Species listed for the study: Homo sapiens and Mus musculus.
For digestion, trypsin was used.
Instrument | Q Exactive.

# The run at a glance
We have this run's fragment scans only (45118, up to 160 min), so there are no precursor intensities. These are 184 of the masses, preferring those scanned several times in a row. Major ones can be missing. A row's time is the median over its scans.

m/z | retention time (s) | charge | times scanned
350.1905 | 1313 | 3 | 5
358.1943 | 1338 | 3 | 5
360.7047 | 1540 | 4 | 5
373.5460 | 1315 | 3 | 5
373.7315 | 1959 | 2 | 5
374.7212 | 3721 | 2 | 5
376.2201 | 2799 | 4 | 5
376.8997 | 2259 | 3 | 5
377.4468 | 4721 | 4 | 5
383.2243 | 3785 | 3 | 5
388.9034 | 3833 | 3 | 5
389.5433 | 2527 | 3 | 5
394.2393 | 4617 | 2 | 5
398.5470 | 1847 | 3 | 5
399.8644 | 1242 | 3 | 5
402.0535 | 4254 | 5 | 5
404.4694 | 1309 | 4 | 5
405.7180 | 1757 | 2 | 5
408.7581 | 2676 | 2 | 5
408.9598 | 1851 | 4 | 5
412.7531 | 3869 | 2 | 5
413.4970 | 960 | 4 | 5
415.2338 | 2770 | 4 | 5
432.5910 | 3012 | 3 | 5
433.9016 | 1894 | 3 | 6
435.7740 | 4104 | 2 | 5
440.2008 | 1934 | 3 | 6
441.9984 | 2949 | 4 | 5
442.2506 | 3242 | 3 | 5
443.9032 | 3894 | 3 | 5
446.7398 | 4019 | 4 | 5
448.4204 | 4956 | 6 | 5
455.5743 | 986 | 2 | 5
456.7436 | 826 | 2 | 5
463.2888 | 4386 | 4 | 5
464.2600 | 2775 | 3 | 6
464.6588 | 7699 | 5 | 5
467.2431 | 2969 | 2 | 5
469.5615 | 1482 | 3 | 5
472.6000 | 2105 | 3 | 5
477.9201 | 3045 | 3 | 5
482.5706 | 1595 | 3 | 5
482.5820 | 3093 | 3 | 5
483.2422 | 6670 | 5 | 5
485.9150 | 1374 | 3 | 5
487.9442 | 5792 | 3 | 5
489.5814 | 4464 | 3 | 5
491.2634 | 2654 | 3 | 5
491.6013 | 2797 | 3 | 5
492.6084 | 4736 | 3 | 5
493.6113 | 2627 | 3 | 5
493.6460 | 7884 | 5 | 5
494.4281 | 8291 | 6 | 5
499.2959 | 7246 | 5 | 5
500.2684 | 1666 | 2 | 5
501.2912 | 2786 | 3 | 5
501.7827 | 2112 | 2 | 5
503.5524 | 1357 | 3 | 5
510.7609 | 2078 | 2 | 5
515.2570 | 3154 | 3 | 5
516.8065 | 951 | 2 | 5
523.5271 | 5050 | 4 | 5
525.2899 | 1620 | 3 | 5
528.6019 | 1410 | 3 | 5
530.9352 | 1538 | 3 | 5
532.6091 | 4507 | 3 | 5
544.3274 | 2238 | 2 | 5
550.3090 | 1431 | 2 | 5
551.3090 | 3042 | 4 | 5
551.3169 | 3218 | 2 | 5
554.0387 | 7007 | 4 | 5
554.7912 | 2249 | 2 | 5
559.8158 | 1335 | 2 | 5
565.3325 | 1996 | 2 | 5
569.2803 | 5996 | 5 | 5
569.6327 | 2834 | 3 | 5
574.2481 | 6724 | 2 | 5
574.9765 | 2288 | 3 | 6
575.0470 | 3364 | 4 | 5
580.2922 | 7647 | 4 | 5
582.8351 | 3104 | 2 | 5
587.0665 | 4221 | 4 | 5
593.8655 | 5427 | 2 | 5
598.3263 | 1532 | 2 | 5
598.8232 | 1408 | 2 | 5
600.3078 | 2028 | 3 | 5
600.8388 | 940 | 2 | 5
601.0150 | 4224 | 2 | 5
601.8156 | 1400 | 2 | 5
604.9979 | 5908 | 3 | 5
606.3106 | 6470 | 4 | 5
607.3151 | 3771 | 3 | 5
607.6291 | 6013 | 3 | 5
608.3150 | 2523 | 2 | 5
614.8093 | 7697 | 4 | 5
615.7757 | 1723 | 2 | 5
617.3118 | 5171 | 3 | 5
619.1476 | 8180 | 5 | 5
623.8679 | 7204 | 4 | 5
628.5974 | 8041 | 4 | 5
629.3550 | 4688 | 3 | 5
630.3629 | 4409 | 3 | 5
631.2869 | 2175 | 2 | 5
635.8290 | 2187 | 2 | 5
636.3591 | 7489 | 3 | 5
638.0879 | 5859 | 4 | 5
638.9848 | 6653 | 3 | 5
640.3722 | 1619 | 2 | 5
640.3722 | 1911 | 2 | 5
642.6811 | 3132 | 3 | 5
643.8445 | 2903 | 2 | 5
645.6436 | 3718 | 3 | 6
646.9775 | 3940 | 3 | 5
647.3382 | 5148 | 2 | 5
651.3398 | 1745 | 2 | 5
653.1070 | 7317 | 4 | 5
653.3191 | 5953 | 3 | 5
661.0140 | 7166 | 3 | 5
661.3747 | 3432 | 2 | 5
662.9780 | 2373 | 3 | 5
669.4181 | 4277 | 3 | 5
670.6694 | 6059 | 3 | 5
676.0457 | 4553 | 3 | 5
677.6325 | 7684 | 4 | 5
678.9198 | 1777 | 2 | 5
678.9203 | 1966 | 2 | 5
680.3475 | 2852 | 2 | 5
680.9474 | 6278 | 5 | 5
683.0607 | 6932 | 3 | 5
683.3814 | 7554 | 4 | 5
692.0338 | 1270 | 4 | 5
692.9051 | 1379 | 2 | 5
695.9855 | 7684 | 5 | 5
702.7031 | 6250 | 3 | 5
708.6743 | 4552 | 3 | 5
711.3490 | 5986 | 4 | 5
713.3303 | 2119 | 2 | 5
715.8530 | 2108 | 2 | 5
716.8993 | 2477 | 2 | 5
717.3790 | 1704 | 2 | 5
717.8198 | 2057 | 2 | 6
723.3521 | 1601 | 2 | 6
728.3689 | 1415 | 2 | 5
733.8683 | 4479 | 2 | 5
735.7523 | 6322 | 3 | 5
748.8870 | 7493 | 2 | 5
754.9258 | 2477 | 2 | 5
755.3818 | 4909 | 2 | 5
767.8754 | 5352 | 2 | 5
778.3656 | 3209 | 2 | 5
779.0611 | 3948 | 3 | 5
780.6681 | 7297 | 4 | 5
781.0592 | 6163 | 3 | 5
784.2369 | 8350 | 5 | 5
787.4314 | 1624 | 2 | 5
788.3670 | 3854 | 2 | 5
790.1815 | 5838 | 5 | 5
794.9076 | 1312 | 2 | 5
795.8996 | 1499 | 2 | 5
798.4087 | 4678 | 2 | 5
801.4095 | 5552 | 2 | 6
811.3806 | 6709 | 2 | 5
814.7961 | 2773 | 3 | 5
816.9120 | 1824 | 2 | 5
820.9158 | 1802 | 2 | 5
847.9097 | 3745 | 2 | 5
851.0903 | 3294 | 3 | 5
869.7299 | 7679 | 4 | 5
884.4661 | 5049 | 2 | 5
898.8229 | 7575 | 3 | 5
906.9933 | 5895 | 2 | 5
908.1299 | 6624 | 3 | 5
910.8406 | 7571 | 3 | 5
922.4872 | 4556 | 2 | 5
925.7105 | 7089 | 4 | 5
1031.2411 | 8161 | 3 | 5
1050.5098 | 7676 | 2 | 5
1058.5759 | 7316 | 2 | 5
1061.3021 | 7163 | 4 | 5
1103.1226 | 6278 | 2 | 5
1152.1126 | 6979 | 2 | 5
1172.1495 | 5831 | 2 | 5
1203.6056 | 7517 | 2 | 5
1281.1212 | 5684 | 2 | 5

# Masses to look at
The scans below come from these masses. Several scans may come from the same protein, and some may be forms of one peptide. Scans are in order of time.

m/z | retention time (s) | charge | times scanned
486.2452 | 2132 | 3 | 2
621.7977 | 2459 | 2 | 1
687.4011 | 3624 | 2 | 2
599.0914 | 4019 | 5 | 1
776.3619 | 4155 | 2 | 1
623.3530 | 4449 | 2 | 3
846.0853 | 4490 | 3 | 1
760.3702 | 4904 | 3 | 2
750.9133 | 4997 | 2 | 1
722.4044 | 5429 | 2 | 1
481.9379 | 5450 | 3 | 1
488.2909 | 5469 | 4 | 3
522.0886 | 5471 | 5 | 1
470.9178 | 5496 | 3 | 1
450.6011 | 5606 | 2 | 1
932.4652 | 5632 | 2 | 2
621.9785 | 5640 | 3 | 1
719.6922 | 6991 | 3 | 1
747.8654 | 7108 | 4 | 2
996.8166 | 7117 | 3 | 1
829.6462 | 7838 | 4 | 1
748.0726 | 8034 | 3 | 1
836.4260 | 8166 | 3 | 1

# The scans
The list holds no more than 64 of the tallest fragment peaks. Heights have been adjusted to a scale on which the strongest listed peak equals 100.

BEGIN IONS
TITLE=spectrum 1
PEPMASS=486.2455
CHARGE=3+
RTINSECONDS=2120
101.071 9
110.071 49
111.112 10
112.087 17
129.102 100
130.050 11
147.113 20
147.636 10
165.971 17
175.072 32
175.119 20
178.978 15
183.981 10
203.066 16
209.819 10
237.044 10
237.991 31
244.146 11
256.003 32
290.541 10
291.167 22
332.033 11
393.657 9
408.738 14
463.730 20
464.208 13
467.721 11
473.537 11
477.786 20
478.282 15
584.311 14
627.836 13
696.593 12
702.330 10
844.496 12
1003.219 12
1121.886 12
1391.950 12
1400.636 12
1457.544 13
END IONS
Labelled peaks: 110.071 immonium H; 129.102 y1-H2O; 147.113 y1; 175.072 a2; 203.066 b2; 244.146 y5 2+; 291.167 y3; 584.311 y11 2+; 627.836 y12 2+; 702.330 b7
Shortlist: {"DSSGNKIMHPVSGK": "90%"}

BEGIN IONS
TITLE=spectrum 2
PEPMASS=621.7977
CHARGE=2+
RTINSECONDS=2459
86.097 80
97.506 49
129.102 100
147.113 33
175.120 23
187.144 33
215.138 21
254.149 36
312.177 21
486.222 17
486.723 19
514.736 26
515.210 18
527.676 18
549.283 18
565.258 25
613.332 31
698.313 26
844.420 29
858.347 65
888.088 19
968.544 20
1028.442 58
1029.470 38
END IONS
Labelled peaks: 86.097 immonium L/I; 175.120 y1; 187.144 a2; 215.138 b2; 254.149 b3-H2O; 312.177 y2; 486.222 y7 2+; 486.723 y7 2+ M+1; 514.736 y8 2+; 565.258 y9 2+; 698.313 y5; 858.347 y6; 1028.442 y8
Shortlist: {"ITGLC(cam)QEEHR": "99%"}

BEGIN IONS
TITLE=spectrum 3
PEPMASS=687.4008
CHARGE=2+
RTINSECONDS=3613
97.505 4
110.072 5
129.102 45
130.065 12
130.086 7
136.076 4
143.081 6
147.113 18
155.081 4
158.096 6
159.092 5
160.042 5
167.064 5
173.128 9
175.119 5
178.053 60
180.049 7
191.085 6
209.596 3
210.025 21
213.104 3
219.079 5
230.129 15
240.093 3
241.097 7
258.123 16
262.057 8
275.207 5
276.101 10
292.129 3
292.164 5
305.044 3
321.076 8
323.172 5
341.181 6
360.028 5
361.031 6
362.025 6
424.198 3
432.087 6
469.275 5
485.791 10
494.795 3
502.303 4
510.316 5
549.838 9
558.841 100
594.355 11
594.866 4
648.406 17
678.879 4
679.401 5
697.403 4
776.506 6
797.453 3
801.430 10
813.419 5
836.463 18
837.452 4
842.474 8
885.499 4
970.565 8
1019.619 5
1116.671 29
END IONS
Labelled peaks: 129.102 y1-H2O; 130.086 y1-NH3; 136.076 immonium Y; 147.113 y1; 159.092 immonium W; 230.129 a2; 258.123 b2; 275.207 y2; 341.181 PGSV internal; 469.275 PGSVK internal; 502.303 KPIY internal; 510.316 y9 2+; 549.838 y10-H2O 2+; 558.841 y10 2+; 594.355 y11 2+; 648.406 y5; 678.879 p-NH3 2+; 776.506 y6; 1019.619 y9; 1116.671 y10
Shortlist: {"WAPGSVKPIYKK": "99%"}

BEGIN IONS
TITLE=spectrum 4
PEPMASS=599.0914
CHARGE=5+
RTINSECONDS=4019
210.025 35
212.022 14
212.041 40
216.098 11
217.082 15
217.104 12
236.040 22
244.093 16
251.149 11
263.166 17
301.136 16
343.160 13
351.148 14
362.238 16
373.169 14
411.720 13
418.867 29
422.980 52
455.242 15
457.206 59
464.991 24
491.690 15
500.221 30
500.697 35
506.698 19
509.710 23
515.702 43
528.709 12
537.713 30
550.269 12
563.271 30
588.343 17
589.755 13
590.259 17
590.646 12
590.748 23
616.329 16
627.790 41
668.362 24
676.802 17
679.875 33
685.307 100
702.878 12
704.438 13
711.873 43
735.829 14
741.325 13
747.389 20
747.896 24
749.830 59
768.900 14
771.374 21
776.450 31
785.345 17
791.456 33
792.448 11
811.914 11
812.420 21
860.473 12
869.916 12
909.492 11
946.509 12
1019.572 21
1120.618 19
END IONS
Labelled peaks: 216.098 SQ internal; 217.082 SE internal; 362.238 y3; 411.720 b7 2+; 418.867 b11 3+; 455.242 b8 2+; 457.206 b12 3+; 500.221 b13 3+; 563.271 b10 2+; 616.329 y11-NH3 2+; 627.790 b11 2+; 668.362 y12 2+; 676.802 b12-NH3 2+; 685.307 b12 2+; 702.878 y13-H2O 2+; 704.438 y6; 711.873 y13 2+; 741.325 b13-NH3 2+; 747.389 y14 2+; 747.896 y14 2+ M+1; 749.830 b13 2+; 785.345 b14 2+; 791.456 y7; 811.914 y15 2+; 812.420 y15 2+ M+1; 1019.572 y9; 1120.618 y10
Shortlist: {"RGLRDSHSSEEDEASSQTDLSQTISKK": "99%"}

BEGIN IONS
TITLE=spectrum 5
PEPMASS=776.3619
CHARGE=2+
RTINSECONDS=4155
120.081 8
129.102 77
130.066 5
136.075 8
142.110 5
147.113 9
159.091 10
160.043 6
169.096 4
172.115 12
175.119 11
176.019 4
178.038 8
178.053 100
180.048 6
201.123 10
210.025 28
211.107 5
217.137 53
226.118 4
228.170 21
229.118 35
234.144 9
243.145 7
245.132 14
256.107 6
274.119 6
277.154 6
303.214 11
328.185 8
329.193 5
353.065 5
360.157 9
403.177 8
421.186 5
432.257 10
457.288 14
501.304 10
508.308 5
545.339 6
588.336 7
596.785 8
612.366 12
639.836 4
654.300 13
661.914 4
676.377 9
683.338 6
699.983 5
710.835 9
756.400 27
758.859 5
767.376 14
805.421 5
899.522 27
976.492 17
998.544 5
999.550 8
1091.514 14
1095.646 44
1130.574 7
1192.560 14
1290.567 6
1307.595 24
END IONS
Labelled peaks: 175.119 y1; 217.137 a2; 245.132 b2; 303.214 y2; 360.157 b3; 432.257 y3; 545.339 y4; 596.785 y10 2+; 654.300 y11 2+; 676.377 y5; 710.835 y12 2+; 805.421 y6; 976.492 y8; 1091.514 y9; 1192.560 y10; 1290.567 y11-NH3; 1307.595 y11
Shortlist: {"MLDTDGNEMIEKR": "99%"}
Likely co-fragmented peptide: WSFMNKPSDGRPK/2 at m/z 775.38, with 147.113 y1; 274.119 b2; 421.186 b3; 457.288 y4; 756.400 y7; 998.544 y9

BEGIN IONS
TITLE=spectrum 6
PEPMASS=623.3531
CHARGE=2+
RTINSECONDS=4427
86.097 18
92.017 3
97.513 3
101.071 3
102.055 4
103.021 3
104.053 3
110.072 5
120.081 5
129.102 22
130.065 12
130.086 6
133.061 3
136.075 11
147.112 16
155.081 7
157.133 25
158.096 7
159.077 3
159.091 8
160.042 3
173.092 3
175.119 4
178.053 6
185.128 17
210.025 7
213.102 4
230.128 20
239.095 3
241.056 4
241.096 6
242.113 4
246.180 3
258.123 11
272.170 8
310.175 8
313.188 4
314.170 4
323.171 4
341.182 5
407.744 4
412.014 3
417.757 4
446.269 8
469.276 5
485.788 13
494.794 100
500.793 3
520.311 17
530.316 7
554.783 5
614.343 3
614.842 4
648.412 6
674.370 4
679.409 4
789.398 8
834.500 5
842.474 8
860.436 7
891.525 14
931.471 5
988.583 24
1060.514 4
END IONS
Compared with scan 3, this peptide measures about 128.10 Da lighter. Recurring here: scan 3's b2 and y1. Moved by the same mass, divided by the ion's charge: scan 3's y5 to 520.311 (y4 here), y6 to 648.412 (y5 here), y9 to 891.525 (y8 here), y9 2+ to 446.269 (y8 2+ here), y10 to 988.583 (y9 here).
Labelled peaks: 86.097 immonium L/I; 129.102 y1-H2O; 130.086 y1-NH3; 136.075 immonium Y; 147.112 y1; 155.081 PG internal; 159.091 immonium W; 230.128 a2; 242.113 PGS internal; 258.123 b2; 310.175 y2; 341.182 PGSV internal; 417.757 y7 2+; 446.269 y8 2+; 469.276 PGSVK internal; 485.788 y9-H2O 2+; 494.794 y9 2+; 520.311 y4; 530.316 y10 2+; 614.343 p-H2O 2+; 614.842 p-NH3 2+; 648.412 y5; 834.500 y7; 891.525 y8; 988.583 y9
Shortlist: {"WAPGSVKPIYK": "99%"}

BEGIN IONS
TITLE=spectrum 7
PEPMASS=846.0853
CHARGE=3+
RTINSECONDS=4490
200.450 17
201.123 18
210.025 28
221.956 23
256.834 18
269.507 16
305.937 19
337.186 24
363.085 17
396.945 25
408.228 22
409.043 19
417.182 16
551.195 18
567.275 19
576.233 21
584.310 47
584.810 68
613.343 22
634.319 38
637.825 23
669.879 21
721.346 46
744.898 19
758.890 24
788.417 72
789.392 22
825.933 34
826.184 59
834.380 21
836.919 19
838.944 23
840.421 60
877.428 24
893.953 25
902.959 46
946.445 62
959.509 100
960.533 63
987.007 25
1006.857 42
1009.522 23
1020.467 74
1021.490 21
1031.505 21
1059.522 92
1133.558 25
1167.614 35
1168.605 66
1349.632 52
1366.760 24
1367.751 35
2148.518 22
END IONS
Labelled peaks: 417.182 b7 2+; 567.275 y11 2+; 634.319 y6; 637.825 b11 2+; 721.346 y7; 758.890 b13 2+; 840.421 p-NH3 3+; 946.445 b8; 1020.467 y10; 1059.522 b9; 1133.558 y11; 1349.632 y13
Shortlist: {"TRMQNDSILKSELGNQSPSTSSR": "90%"}

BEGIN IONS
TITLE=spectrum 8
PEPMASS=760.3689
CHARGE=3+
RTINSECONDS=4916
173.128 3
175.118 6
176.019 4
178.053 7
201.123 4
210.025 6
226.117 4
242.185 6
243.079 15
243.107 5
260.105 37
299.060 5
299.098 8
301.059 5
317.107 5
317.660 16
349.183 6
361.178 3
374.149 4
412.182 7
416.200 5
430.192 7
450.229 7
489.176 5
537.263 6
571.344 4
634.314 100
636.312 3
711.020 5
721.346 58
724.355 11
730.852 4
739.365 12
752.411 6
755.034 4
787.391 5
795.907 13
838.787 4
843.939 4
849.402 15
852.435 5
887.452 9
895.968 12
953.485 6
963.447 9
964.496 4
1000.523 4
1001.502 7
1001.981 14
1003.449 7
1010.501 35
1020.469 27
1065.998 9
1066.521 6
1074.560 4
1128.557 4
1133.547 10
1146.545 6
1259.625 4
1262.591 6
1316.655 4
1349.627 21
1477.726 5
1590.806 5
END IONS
Relative to scan 7, the neutral mass is about 257.15 Da lighter. Recurring here: scan 7's y6, y7, y10, y11 and y13.
Labelled peaks: 173.128 SI-CO internal; 175.118 y1; 201.123 SI internal; 242.185 LK internal; 243.079 b2-NH3; 243.107 QN internal; 260.105 b2; 299.098 NDS-H2O internal; 317.107 NDS internal; 317.660 y6 2+; 349.183 y3; 361.178 y7 2+; 374.149 b3; 416.200 y8-H2O 2+; 430.192 NDSI internal; 450.229 y4; 489.176 b4; 537.263 y5; 634.314 y6; 721.346 y7; 730.852 y14-NH3 2+; 739.365 y14 2+; 787.391 y15-NH3 2+; 795.907 y15 2+; 843.939 y16-NH3 2+; 849.402 y8; 887.452 y17-NH3 2+; 895.968 y17 2+; 953.485 y18 2+; 963.447 y9; 1001.502 y19-H2O 2+; 1001.981 y19-NH3 2+; 1003.449 y10-NH3; 1010.501 y19 2+; 1020.469 y10; 1133.547 y11; 1146.545 b10; 1259.625 b11; 1262.591 y12; 1316.655 b12; 1349.627 y13; 1477.726 y14; 1590.806 y15
Shortlist: {"MQNDSILKSELGNQSPSTSSR": "99%"}

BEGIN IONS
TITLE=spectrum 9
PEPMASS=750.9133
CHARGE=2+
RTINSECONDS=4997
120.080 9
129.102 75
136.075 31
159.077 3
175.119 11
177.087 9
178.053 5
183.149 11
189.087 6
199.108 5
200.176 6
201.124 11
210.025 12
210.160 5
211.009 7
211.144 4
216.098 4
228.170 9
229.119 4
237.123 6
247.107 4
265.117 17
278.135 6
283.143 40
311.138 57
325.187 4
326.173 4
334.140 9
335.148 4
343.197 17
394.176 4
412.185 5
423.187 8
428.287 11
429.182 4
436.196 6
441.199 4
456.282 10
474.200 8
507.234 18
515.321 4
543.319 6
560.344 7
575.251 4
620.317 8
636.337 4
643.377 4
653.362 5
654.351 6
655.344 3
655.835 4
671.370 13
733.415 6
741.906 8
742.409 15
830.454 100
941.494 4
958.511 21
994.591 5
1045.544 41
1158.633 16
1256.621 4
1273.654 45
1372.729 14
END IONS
Labelled peaks: 175.119 y1; 200.176 a2; 201.124 LS internal; 210.160 b2-H2O; 211.144 b2-NH3; 216.098 SQ internal; 228.170 b2; 229.119 DL internal; 325.187 b3-H2O; 326.173 b3-NH3; 335.148 y2; 343.197 b3; 428.287 a4; 436.196 y3; 456.282 b4; 507.234 y4; 515.321 a5; 543.319 b5; 620.317 y5; 643.377 a6; 653.362 b6-H2O; 654.351 b6-NH3; 655.344 b12-NH3 2+; 671.370 b6; 741.906 p-H2O 2+; 830.454 y7; 941.494 y8-NH3; 958.511 y8; 994.591 b9; 1045.544 y9; 1158.633 y10; 1256.621 y11-NH3; 1273.654 y11; 1372.729 y12
Shortlist: {"KVDLSQPLIATC(cam)R": "99%"}

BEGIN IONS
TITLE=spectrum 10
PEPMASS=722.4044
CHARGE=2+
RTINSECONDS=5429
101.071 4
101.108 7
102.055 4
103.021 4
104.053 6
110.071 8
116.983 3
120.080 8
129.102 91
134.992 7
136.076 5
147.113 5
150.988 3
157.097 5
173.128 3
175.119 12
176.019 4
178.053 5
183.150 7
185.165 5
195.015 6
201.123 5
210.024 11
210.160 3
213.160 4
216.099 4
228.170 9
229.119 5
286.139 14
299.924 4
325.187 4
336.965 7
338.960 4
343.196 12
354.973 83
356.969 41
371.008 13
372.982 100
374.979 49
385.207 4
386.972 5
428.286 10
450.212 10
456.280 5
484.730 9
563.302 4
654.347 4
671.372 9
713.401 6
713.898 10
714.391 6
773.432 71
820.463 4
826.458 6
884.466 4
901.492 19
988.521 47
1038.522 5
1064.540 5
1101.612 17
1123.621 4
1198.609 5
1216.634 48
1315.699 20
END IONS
Relative to scan 9, the neutral mass is about 57.02 Da lighter. The peaks in common include scan 9's b2, b3, b4, b6 and y1. Moved by the same mass: that scan's y4 to 450.212, y5 to 563.302, y7 to 773.432, y8 to 901.492, y9 to 988.521.
Labelled peaks: 101.071 immonium Q; 101.108 a1; 175.119 y1; 210.160 b2-H2O; 228.170 b2; 325.187 b3-H2O; 343.196 b3; 428.286 a4; 450.212 y4; 456.280 b4; 563.302 y5; 654.347 b6-NH3; 671.372 b6; 713.401 p-H2O 2+; 713.898 p-H2O 2+ M+1; 773.432 y7; 884.466 y8-NH3; 901.492 y8; 988.521 y9; 1101.612 y10; 1216.634 y11; 1315.699 y12
Shortlist: {"KVDLSQPLIATCR": "99%"}

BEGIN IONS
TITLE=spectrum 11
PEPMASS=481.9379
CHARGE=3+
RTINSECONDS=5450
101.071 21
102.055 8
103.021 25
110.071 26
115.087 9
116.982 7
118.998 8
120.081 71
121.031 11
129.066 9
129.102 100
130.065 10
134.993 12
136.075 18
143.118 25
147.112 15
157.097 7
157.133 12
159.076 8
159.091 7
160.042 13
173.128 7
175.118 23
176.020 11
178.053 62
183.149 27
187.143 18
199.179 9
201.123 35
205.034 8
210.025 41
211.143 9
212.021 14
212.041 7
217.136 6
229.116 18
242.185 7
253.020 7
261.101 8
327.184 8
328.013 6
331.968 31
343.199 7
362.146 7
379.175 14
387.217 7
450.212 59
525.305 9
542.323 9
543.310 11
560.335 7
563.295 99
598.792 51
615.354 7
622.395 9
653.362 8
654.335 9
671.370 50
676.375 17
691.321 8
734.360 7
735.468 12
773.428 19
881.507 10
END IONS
The same neutral mass as scan 10, at another charge and at about the same time. Recurring here: scan 10's b3, b6, y1, y4, y5 and y7.
Labelled peaks: 101.071 immonium Q; 175.118 y1; 211.143 b2-NH3; 261.101 y2-NH3; 327.184 b6-H2O 2+; 343.199 b3; 362.146 y3-NH3; 379.175 y3; 387.217 y7 2+; 450.212 y4; 525.305 b5-H2O; 543.310 b5; 563.295 y5; 653.362 b6-H2O; 671.370 b6; 676.375 y6; 773.428 y7; 881.507 b8
Shortlist: {"KVDLSQPLIATCR": "99%"}

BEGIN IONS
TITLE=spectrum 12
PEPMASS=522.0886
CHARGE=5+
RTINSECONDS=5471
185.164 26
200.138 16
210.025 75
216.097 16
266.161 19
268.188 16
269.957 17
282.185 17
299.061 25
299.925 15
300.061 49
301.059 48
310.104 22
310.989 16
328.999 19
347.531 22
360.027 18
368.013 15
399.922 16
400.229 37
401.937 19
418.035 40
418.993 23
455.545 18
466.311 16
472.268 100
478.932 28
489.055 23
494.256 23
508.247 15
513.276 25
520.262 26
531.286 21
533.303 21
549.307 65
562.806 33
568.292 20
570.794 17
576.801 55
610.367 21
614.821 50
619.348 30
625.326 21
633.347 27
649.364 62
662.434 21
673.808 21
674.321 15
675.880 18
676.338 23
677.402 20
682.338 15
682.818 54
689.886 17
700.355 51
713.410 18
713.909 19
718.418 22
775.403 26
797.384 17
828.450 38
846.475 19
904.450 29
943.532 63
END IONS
Labelled peaks: -
Shortlist: no peptide assigned

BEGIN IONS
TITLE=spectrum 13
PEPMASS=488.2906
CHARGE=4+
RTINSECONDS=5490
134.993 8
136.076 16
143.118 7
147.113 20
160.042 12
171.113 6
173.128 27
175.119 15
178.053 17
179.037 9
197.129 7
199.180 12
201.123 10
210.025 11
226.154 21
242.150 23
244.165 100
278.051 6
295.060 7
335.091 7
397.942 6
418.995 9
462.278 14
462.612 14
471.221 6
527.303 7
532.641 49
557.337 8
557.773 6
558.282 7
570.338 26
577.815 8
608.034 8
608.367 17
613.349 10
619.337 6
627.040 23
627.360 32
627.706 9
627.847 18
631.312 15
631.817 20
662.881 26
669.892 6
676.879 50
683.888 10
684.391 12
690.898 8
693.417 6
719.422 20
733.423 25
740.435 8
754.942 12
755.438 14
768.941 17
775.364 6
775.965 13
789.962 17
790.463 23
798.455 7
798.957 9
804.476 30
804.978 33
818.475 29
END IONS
Labelled peaks: 147.113 y1; 226.154 y2-H2O; 242.150 b3; 244.165 y2; 462.278 y12 3+; 462.612 y12 3+ M+1; 532.641 y14 3+; 570.338 y15 3+; 608.034 y16 3+; 608.367 y16 3+ M+1; 627.040 y17 3+; 684.391 y12-NH3 2+; 798.455 y14 2+; 798.957 y14 2+ M+1
Shortlist: {"AGLLPNHRPRLPEGVVPK": "90%"}

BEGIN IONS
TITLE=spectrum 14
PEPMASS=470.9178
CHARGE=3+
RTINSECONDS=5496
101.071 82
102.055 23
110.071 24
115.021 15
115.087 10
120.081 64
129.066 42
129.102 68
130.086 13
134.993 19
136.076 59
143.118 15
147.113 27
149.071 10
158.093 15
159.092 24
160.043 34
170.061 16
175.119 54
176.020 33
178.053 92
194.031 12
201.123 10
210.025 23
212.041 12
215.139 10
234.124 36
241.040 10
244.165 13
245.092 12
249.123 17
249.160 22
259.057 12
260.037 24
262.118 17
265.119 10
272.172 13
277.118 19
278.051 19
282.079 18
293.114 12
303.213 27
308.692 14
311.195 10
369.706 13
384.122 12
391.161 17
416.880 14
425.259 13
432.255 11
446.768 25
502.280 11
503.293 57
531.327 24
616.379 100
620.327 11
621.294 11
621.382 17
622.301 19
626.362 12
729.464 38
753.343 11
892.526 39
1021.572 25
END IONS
Labelled peaks: 101.071 a2; 102.055 immonium E; 120.081 immonium F; 129.066 b2; 136.076 immonium Y; 158.093 y1-NH3; 175.119 y1; 234.124 NF-CO internal; 249.123 FE-CO internal; 262.118 NF internal; 265.119 EY-CO internal; 277.118 FE internal; 293.114 EY internal; 303.213 y2; 308.692 y5 2+; 391.161 NFE internal; 432.255 y3; 446.768 y7 2+; 502.280 y8-H2O 2+; 503.293 y4; 616.379 y5; 729.464 y6; 892.526 y7; 1021.572 y8
Shortlist: {"GANFEYIIAEKR": "99%"}

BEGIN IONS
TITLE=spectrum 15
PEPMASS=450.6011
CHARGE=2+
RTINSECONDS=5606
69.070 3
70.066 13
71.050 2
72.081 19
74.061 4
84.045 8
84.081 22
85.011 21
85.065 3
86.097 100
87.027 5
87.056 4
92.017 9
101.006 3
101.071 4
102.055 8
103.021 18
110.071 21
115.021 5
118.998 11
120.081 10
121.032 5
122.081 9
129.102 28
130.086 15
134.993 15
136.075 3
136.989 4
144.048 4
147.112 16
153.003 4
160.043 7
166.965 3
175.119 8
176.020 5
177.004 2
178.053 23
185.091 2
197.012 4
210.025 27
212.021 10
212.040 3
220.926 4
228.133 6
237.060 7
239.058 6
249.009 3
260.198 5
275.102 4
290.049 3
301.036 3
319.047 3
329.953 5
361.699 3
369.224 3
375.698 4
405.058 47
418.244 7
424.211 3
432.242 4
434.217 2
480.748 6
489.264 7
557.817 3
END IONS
Labelled peaks: -
Shortlist: no reliable match

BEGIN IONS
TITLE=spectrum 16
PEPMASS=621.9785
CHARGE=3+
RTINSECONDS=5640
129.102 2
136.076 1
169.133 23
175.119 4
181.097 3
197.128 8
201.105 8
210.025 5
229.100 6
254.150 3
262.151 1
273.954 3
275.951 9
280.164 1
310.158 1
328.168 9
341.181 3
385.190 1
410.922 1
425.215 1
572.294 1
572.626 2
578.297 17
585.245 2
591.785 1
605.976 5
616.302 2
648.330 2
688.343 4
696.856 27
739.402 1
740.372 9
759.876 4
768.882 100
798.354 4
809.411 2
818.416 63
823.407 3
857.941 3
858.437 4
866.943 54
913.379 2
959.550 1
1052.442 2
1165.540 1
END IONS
Labelled peaks: 136.076 immonium Y; 169.133 PV-CO internal; 175.119 y1; 197.128 PV internal; 201.105 a2; 229.100 b2; 254.150 PVG internal; 262.151 y2; 310.158 b3-H2O; 328.168 b3; 341.181 PVGS internal; 385.190 b4; 425.215 y3; 578.297 y15 3+; 585.245 y4; 591.785 y9 2+; 616.302 p-NH3 3+; 648.330 y10 2+; 688.343 y11-NH3 2+; 696.856 y11 2+; 740.372 y12 2+; 759.876 y13-H2O 2+; 768.882 y13 2+; 798.354 y6; 809.411 y14-H2O 2+; 818.416 y14 2+; 857.941 y15-H2O 2+; 858.437 y15-NH3 2+; 866.943 y15 2+; 913.379 y7; 1165.540 y9-NH3
Shortlist: {"MPVGSPLLRDNVC(cam)YSR": "99%"}

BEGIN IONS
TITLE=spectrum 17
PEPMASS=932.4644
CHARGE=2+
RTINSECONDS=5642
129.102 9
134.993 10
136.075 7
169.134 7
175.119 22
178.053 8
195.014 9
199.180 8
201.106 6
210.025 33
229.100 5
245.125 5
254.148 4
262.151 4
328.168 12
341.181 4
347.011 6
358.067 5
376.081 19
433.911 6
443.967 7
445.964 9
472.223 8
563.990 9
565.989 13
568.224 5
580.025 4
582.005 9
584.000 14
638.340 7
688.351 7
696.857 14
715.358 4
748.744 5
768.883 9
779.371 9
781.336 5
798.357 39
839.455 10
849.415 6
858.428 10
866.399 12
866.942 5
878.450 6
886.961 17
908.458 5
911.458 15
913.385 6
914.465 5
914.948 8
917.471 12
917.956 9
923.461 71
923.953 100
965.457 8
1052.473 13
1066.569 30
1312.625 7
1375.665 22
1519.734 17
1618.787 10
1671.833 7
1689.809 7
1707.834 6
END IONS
Same neutral mass as scan 16, at another charge and at about the same time. The peaks in common include that scan's b3, y1, y2, y6, y7, y11 2+, y13 2+ and y15 2+.
Labelled peaks: 136.075 immonium Y; 175.119 y1; 201.106 a2; 229.100 b2; 245.125 y2-NH3; 254.148 PVG internal; 262.151 y2; 328.168 b3; 341.181 PVGS internal; 472.223 b5; 568.224 y4-NH3; 696.857 y11 2+; 768.883 y13 2+; 781.336 y6-NH3; 798.357 y6; 858.428 y15-NH3 2+; 866.942 y15 2+; 913.385 y7; 923.461 p-H2O 2+; 923.953 p-NH3 2+; 1066.569 b10; 1519.734 y13-NH3; 1618.787 y14-NH3; 1689.809 b15
Shortlist: {"MPVGSPLLRDNVC(cam)YSR": "99%"}

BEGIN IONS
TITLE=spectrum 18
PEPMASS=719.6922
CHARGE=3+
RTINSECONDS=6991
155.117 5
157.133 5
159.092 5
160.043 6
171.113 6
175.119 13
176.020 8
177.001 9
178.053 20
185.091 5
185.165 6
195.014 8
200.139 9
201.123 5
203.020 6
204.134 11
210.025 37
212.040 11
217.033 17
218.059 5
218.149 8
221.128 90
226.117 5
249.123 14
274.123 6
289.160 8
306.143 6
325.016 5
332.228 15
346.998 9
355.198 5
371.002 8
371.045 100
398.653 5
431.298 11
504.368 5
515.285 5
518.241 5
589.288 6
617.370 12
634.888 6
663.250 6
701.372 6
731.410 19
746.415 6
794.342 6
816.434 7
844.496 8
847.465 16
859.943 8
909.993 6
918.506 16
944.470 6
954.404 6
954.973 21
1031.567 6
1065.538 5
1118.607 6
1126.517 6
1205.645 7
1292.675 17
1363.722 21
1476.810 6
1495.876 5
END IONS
Labelled peaks: 159.092 immonium W; 204.134 y2; 221.128 a2; 249.123 b2; 306.143 b3; 332.228 y3; 431.298 y4; 617.370 y5; 663.250 b7-H2O; 746.415 y6; 794.342 b8; 847.465 y7; 918.506 y8; 954.973 y19 2+; 1118.607 y10; 1205.645 y11; 1292.675 y12; 1363.722 y13; 1476.810 y14
Shortlist: {"TFGC(cam)GSAIASSSLATEWVKGK": "99%"}

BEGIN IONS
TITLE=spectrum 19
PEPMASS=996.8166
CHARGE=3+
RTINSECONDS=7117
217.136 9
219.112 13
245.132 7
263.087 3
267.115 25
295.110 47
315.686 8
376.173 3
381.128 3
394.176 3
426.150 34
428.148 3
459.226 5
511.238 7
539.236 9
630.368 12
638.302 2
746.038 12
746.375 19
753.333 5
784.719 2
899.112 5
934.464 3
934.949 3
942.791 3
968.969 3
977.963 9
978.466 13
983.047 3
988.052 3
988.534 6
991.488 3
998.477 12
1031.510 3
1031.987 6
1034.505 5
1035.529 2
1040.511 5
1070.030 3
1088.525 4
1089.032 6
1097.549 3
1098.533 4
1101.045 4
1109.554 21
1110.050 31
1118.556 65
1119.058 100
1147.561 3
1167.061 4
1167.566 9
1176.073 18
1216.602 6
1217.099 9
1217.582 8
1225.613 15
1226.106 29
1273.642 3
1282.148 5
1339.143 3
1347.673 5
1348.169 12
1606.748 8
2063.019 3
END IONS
Labelled peaks: 217.136 MI-CO internal; 245.132 MI internal; 263.087 MM internal; 267.115 a2; 295.110 b2; 315.686 y5 2+; 376.173 MMI internal; 426.150 b3; 459.226 MIVD internal; 511.238 a4; 539.236 b4; 630.368 y5; 638.302 b5; 753.333 b6; 934.464 y17 2+; 968.969 y18-H2O 2+; 977.963 y18 2+; 978.466 y18 2+ M+1; 1031.987 b20-H2O 2+; 1034.505 b9; 1070.030 y20 2+; 1109.554 y21-H2O 2+; 1110.050 y21-NH3 2+; 1118.556 y21 2+; 1119.058 y21 2+ M+1; 1167.061 y22-H2O 2+; 1167.566 y22-NH3 2+; 1176.073 y22 2+; 1216.602 y23-H2O 2+; 1217.099 y23-NH3 2+; 1225.613 y23 2+; 1226.106 y23 2+ M+1; 1273.642 y24-NH3 2+; 1282.148 y24 2+; 1339.143 y25-NH3 2+; 1347.673 y25 2+; 1348.169 y25 2+ M+1
Shortlist: {"YMMIVDPAISSSGPAGSYRPYDEGLRR": "90%"}

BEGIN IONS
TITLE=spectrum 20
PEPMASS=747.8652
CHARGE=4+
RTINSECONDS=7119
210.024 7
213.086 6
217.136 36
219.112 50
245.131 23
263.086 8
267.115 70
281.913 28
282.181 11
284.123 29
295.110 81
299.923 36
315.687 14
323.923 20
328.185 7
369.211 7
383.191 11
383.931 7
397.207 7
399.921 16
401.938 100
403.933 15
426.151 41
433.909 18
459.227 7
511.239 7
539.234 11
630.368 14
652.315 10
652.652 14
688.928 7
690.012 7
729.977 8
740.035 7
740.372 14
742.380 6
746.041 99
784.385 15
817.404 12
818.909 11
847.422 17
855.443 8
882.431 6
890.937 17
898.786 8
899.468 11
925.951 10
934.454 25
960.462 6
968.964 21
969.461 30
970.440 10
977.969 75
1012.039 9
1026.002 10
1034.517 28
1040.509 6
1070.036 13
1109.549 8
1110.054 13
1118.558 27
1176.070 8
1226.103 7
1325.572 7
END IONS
Same neutral mass as scan 19, at another charge and at about the same time. Shared peaks include that scan's b4, y5, y5 2+, y17 2+, y18 2+, y20 2+, y21 2+ and y22 2+.
Labelled peaks: 213.086 DP internal; 217.136 MI-CO internal; 245.131 MI internal; 263.086 MM internal; 267.115 a2; 282.181 PAI internal; 284.123 DPA internal; 295.110 b2; 315.687 y5 2+; 328.185 IVD internal; 369.211 PAIS internal; 383.191 VDPA internal; 397.207 DPAI internal; 426.151 b3; 459.227 MIVD internal; 511.239 a4; 539.234 b4; 630.368 y5; 652.315 y18 3+; 652.652 y18 3+ M+1; 690.012 y19 3+; 746.041 y21 3+; 784.385 y22 3+; 817.404 y23 3+; 818.909 y14 2+; 847.422 y15 2+; 882.431 y16-NH3 2+; 890.937 y16 2+; 898.786 y25 3+; 934.454 y17 2+; 968.964 y18-H2O 2+; 969.461 y18-NH3 2+; 977.969 y18 2+; 1026.002 y19-NH3 2+; 1070.036 y20 2+; 1109.549 y21-H2O 2+; 1110.054 y21-NH3 2+; 1118.558 y21 2+; 1176.070 y22 2+
Shortlist: {"YMMIVDPAISSSGPAGSYRPYDEGLRR": "99%"}

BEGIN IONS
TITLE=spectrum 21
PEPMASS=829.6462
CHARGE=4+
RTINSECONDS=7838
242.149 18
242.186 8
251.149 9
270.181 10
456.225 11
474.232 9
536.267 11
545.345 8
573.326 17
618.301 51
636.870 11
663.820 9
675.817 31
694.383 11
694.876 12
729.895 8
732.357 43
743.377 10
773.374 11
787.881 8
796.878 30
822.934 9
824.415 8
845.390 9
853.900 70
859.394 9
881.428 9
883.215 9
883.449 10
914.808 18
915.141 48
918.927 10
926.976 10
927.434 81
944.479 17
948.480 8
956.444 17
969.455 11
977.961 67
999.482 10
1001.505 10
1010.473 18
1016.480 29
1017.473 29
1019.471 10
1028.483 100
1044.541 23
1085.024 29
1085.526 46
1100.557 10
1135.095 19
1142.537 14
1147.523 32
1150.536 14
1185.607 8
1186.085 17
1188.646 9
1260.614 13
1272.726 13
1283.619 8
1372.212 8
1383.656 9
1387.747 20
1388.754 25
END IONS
Labelled peaks: 242.149 IQ internal; 242.186 b2; 618.301 y10 2+; 675.817 y11 2+; 732.357 y12 2+; 773.374 y6-NH3; 787.881 y13-H2O 2+; 796.878 y13 2+; 845.390 y14-NH3 2+; 853.900 y14 2+; 918.927 y15-NH3 2+; 927.434 y15 2+; 977.961 y16 2+; 1016.480 b9; 1019.471 y17-H2O 2+; 1028.483 y17 2+; 1085.024 y18 2+; 1085.526 y18 2+ M+1; 1147.523 b10; 1150.536 y19 2+; 1260.614 b11
Shortlist: {"LKEAQNTC(cam)AMLTTFNEIDMSNIQEMRAR": "90%"}

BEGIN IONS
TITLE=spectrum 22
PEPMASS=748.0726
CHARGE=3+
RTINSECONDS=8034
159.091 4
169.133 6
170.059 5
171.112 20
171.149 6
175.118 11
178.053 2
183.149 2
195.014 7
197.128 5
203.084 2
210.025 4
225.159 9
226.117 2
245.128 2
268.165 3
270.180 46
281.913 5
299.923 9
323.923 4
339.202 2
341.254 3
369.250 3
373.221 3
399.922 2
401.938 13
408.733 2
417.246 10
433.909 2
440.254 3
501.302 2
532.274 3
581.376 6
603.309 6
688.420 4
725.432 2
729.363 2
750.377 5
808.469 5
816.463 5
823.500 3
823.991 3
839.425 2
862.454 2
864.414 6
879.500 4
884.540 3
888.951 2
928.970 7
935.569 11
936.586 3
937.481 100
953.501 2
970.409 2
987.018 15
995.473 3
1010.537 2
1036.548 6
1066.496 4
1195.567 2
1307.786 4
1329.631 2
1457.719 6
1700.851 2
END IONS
Labelled peaks: 169.133 VP-CO internal; 171.112 b2; 175.118 y1; 197.128 VP internal; 203.084 AM internal; 270.180 b3; 341.254 a4; 369.250 b4; 417.246 y3; 532.274 y4; 603.309 y5; 750.377 y6; 839.425 y14 2+; 864.414 y7; 888.951 y15 2+; 928.970 y16-NH3 2+; 937.481 y16 2+; 987.018 y17 2+; 1036.548 y18 2+; 1066.496 y9
Shortlist: {"GLVVPVIRNVEAMNFADIER": "99%"}

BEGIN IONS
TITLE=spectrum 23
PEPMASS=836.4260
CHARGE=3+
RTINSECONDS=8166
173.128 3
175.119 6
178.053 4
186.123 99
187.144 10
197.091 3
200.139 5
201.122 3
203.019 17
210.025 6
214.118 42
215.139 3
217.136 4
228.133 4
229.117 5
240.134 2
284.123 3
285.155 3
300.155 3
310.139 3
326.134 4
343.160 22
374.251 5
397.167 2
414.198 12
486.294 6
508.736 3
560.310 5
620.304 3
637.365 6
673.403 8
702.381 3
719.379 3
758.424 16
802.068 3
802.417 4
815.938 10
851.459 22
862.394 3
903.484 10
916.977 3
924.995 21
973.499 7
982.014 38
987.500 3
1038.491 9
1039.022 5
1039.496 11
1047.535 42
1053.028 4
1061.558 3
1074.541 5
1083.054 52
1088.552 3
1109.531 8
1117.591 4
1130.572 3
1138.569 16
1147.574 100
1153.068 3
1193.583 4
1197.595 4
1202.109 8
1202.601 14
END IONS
Labelled peaks: 175.119 y1; 186.123 a2; 187.144 TI-CO internal; 197.091 b2-NH3; 200.139 KA internal; 201.122 VE-CO internal; 214.118 b2; 215.139 TI internal; 229.117 VE internal; 300.155 VEA internal; 326.134 b3-NH3; 343.160 b3; 374.251 y3; 397.167 b4-NH3; 414.198 b4; 560.310 y5; 637.365 y11 2+; 673.403 y6; 758.424 y13 2+; 815.938 y14 2+; 851.459 y15 2+; 903.484 y8; 924.995 y16 2+; 973.499 y17-NH3 2+; 982.014 y17 2+; 1039.022 y18-NH3 2+; 1047.535 y18 2+; 1074.541 y19-NH3 2+; 1083.054 y19 2+; 1138.569 y20-H2O 2+; 1147.574 y20 2+
Shortlist: {"NVEAMNFADIERTITELGEKAR": "99%"}
Likely co-fragmented peptide: IMQSSSEVGYDAMAGDFVNMVEK/3 at m/z 836.71, with 620.304 y5; 719.379 y6; 862.394 b8; 1038.491 y9; 1109.531 y10

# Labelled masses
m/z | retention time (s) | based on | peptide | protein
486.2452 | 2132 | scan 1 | DSSGNKIMHPVSGK | NUDT9
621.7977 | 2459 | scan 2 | ITGLC(cam)QEEHR | MRPS18A
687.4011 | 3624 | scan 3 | WAPGSVKPIYKK | MRPS18A
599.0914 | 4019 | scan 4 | RGLRDSHSSEEDEASSQTDLSQTISKK | TOR1AIP1
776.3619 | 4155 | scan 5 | MLDTDGNEMIEKR | MICU2
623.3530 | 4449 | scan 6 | WAPGSVKPIYK | MRPS18A
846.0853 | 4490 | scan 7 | TRMQNDSILKSELGNQSPSTSSR | TOR1AIP1
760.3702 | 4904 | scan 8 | MQNDSILKSELGNQSPSTSSR | TOR1AIP1
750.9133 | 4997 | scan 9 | KVDLSQPLIATC(cam)R | TST
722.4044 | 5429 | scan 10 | KVDLSQPLIATCR | TST
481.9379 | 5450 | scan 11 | KVDLSQPLIATCR | TST
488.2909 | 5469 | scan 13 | AGLLPNHRPRLPEGVVPK | MRPS18A
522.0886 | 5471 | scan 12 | no label | -
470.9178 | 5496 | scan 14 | GANFEYIIAEKR | ECHS1
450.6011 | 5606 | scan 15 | no label | -
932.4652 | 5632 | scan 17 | MPVGSPLLRDNVC(cam)YSR | MRPS18A
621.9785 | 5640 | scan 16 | MPVGSPLLRDNVC(cam)YSR | MRPS18A
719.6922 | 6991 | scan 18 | TFGC(cam)GSAIASSSLATEWVKGK | ISCU
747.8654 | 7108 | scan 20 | YMMIVDPAISSSGPAGSYRPYDEGLRR | GAA
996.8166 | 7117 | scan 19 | YMMIVDPAISSSGPAGSYRPYDEGLRR | GAA
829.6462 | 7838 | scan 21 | LKEAQNTC(cam)AMLTTFNEIDMSNIQEMRAR | DLST
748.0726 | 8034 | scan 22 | GLVVPVIRNVEAMNFADIER | DLST
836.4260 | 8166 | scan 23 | NVEAMNFADIERTITELGEKAR | DLST

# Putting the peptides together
- Scans 2, 3, 6, 13, 16 and 17: 5 peptides of Large ribosomal subunit protein mL66 (MRPS18A, Q9NVS2). These scans cover residues 104-113, 125-142, 154-165 and 174-189 of its 196 residues.
- Scans 4, 7 and 8: 3 peptides of Torsin-1A-interacting protein 1 (TOR1AIP1, Q5JTV8). These scans cover residues 149-175 and 299-321 of its 583 residues.
- Scans 21, 22 and 23: 3 peptides of Dihydrolipoyllysine-residue succinyltransferase component of 2-oxoglutarate dehydrogenase complex, mitochondrial (DLST, P36957). These scans cover residues 238-265 and 326-355 of its 453 residues.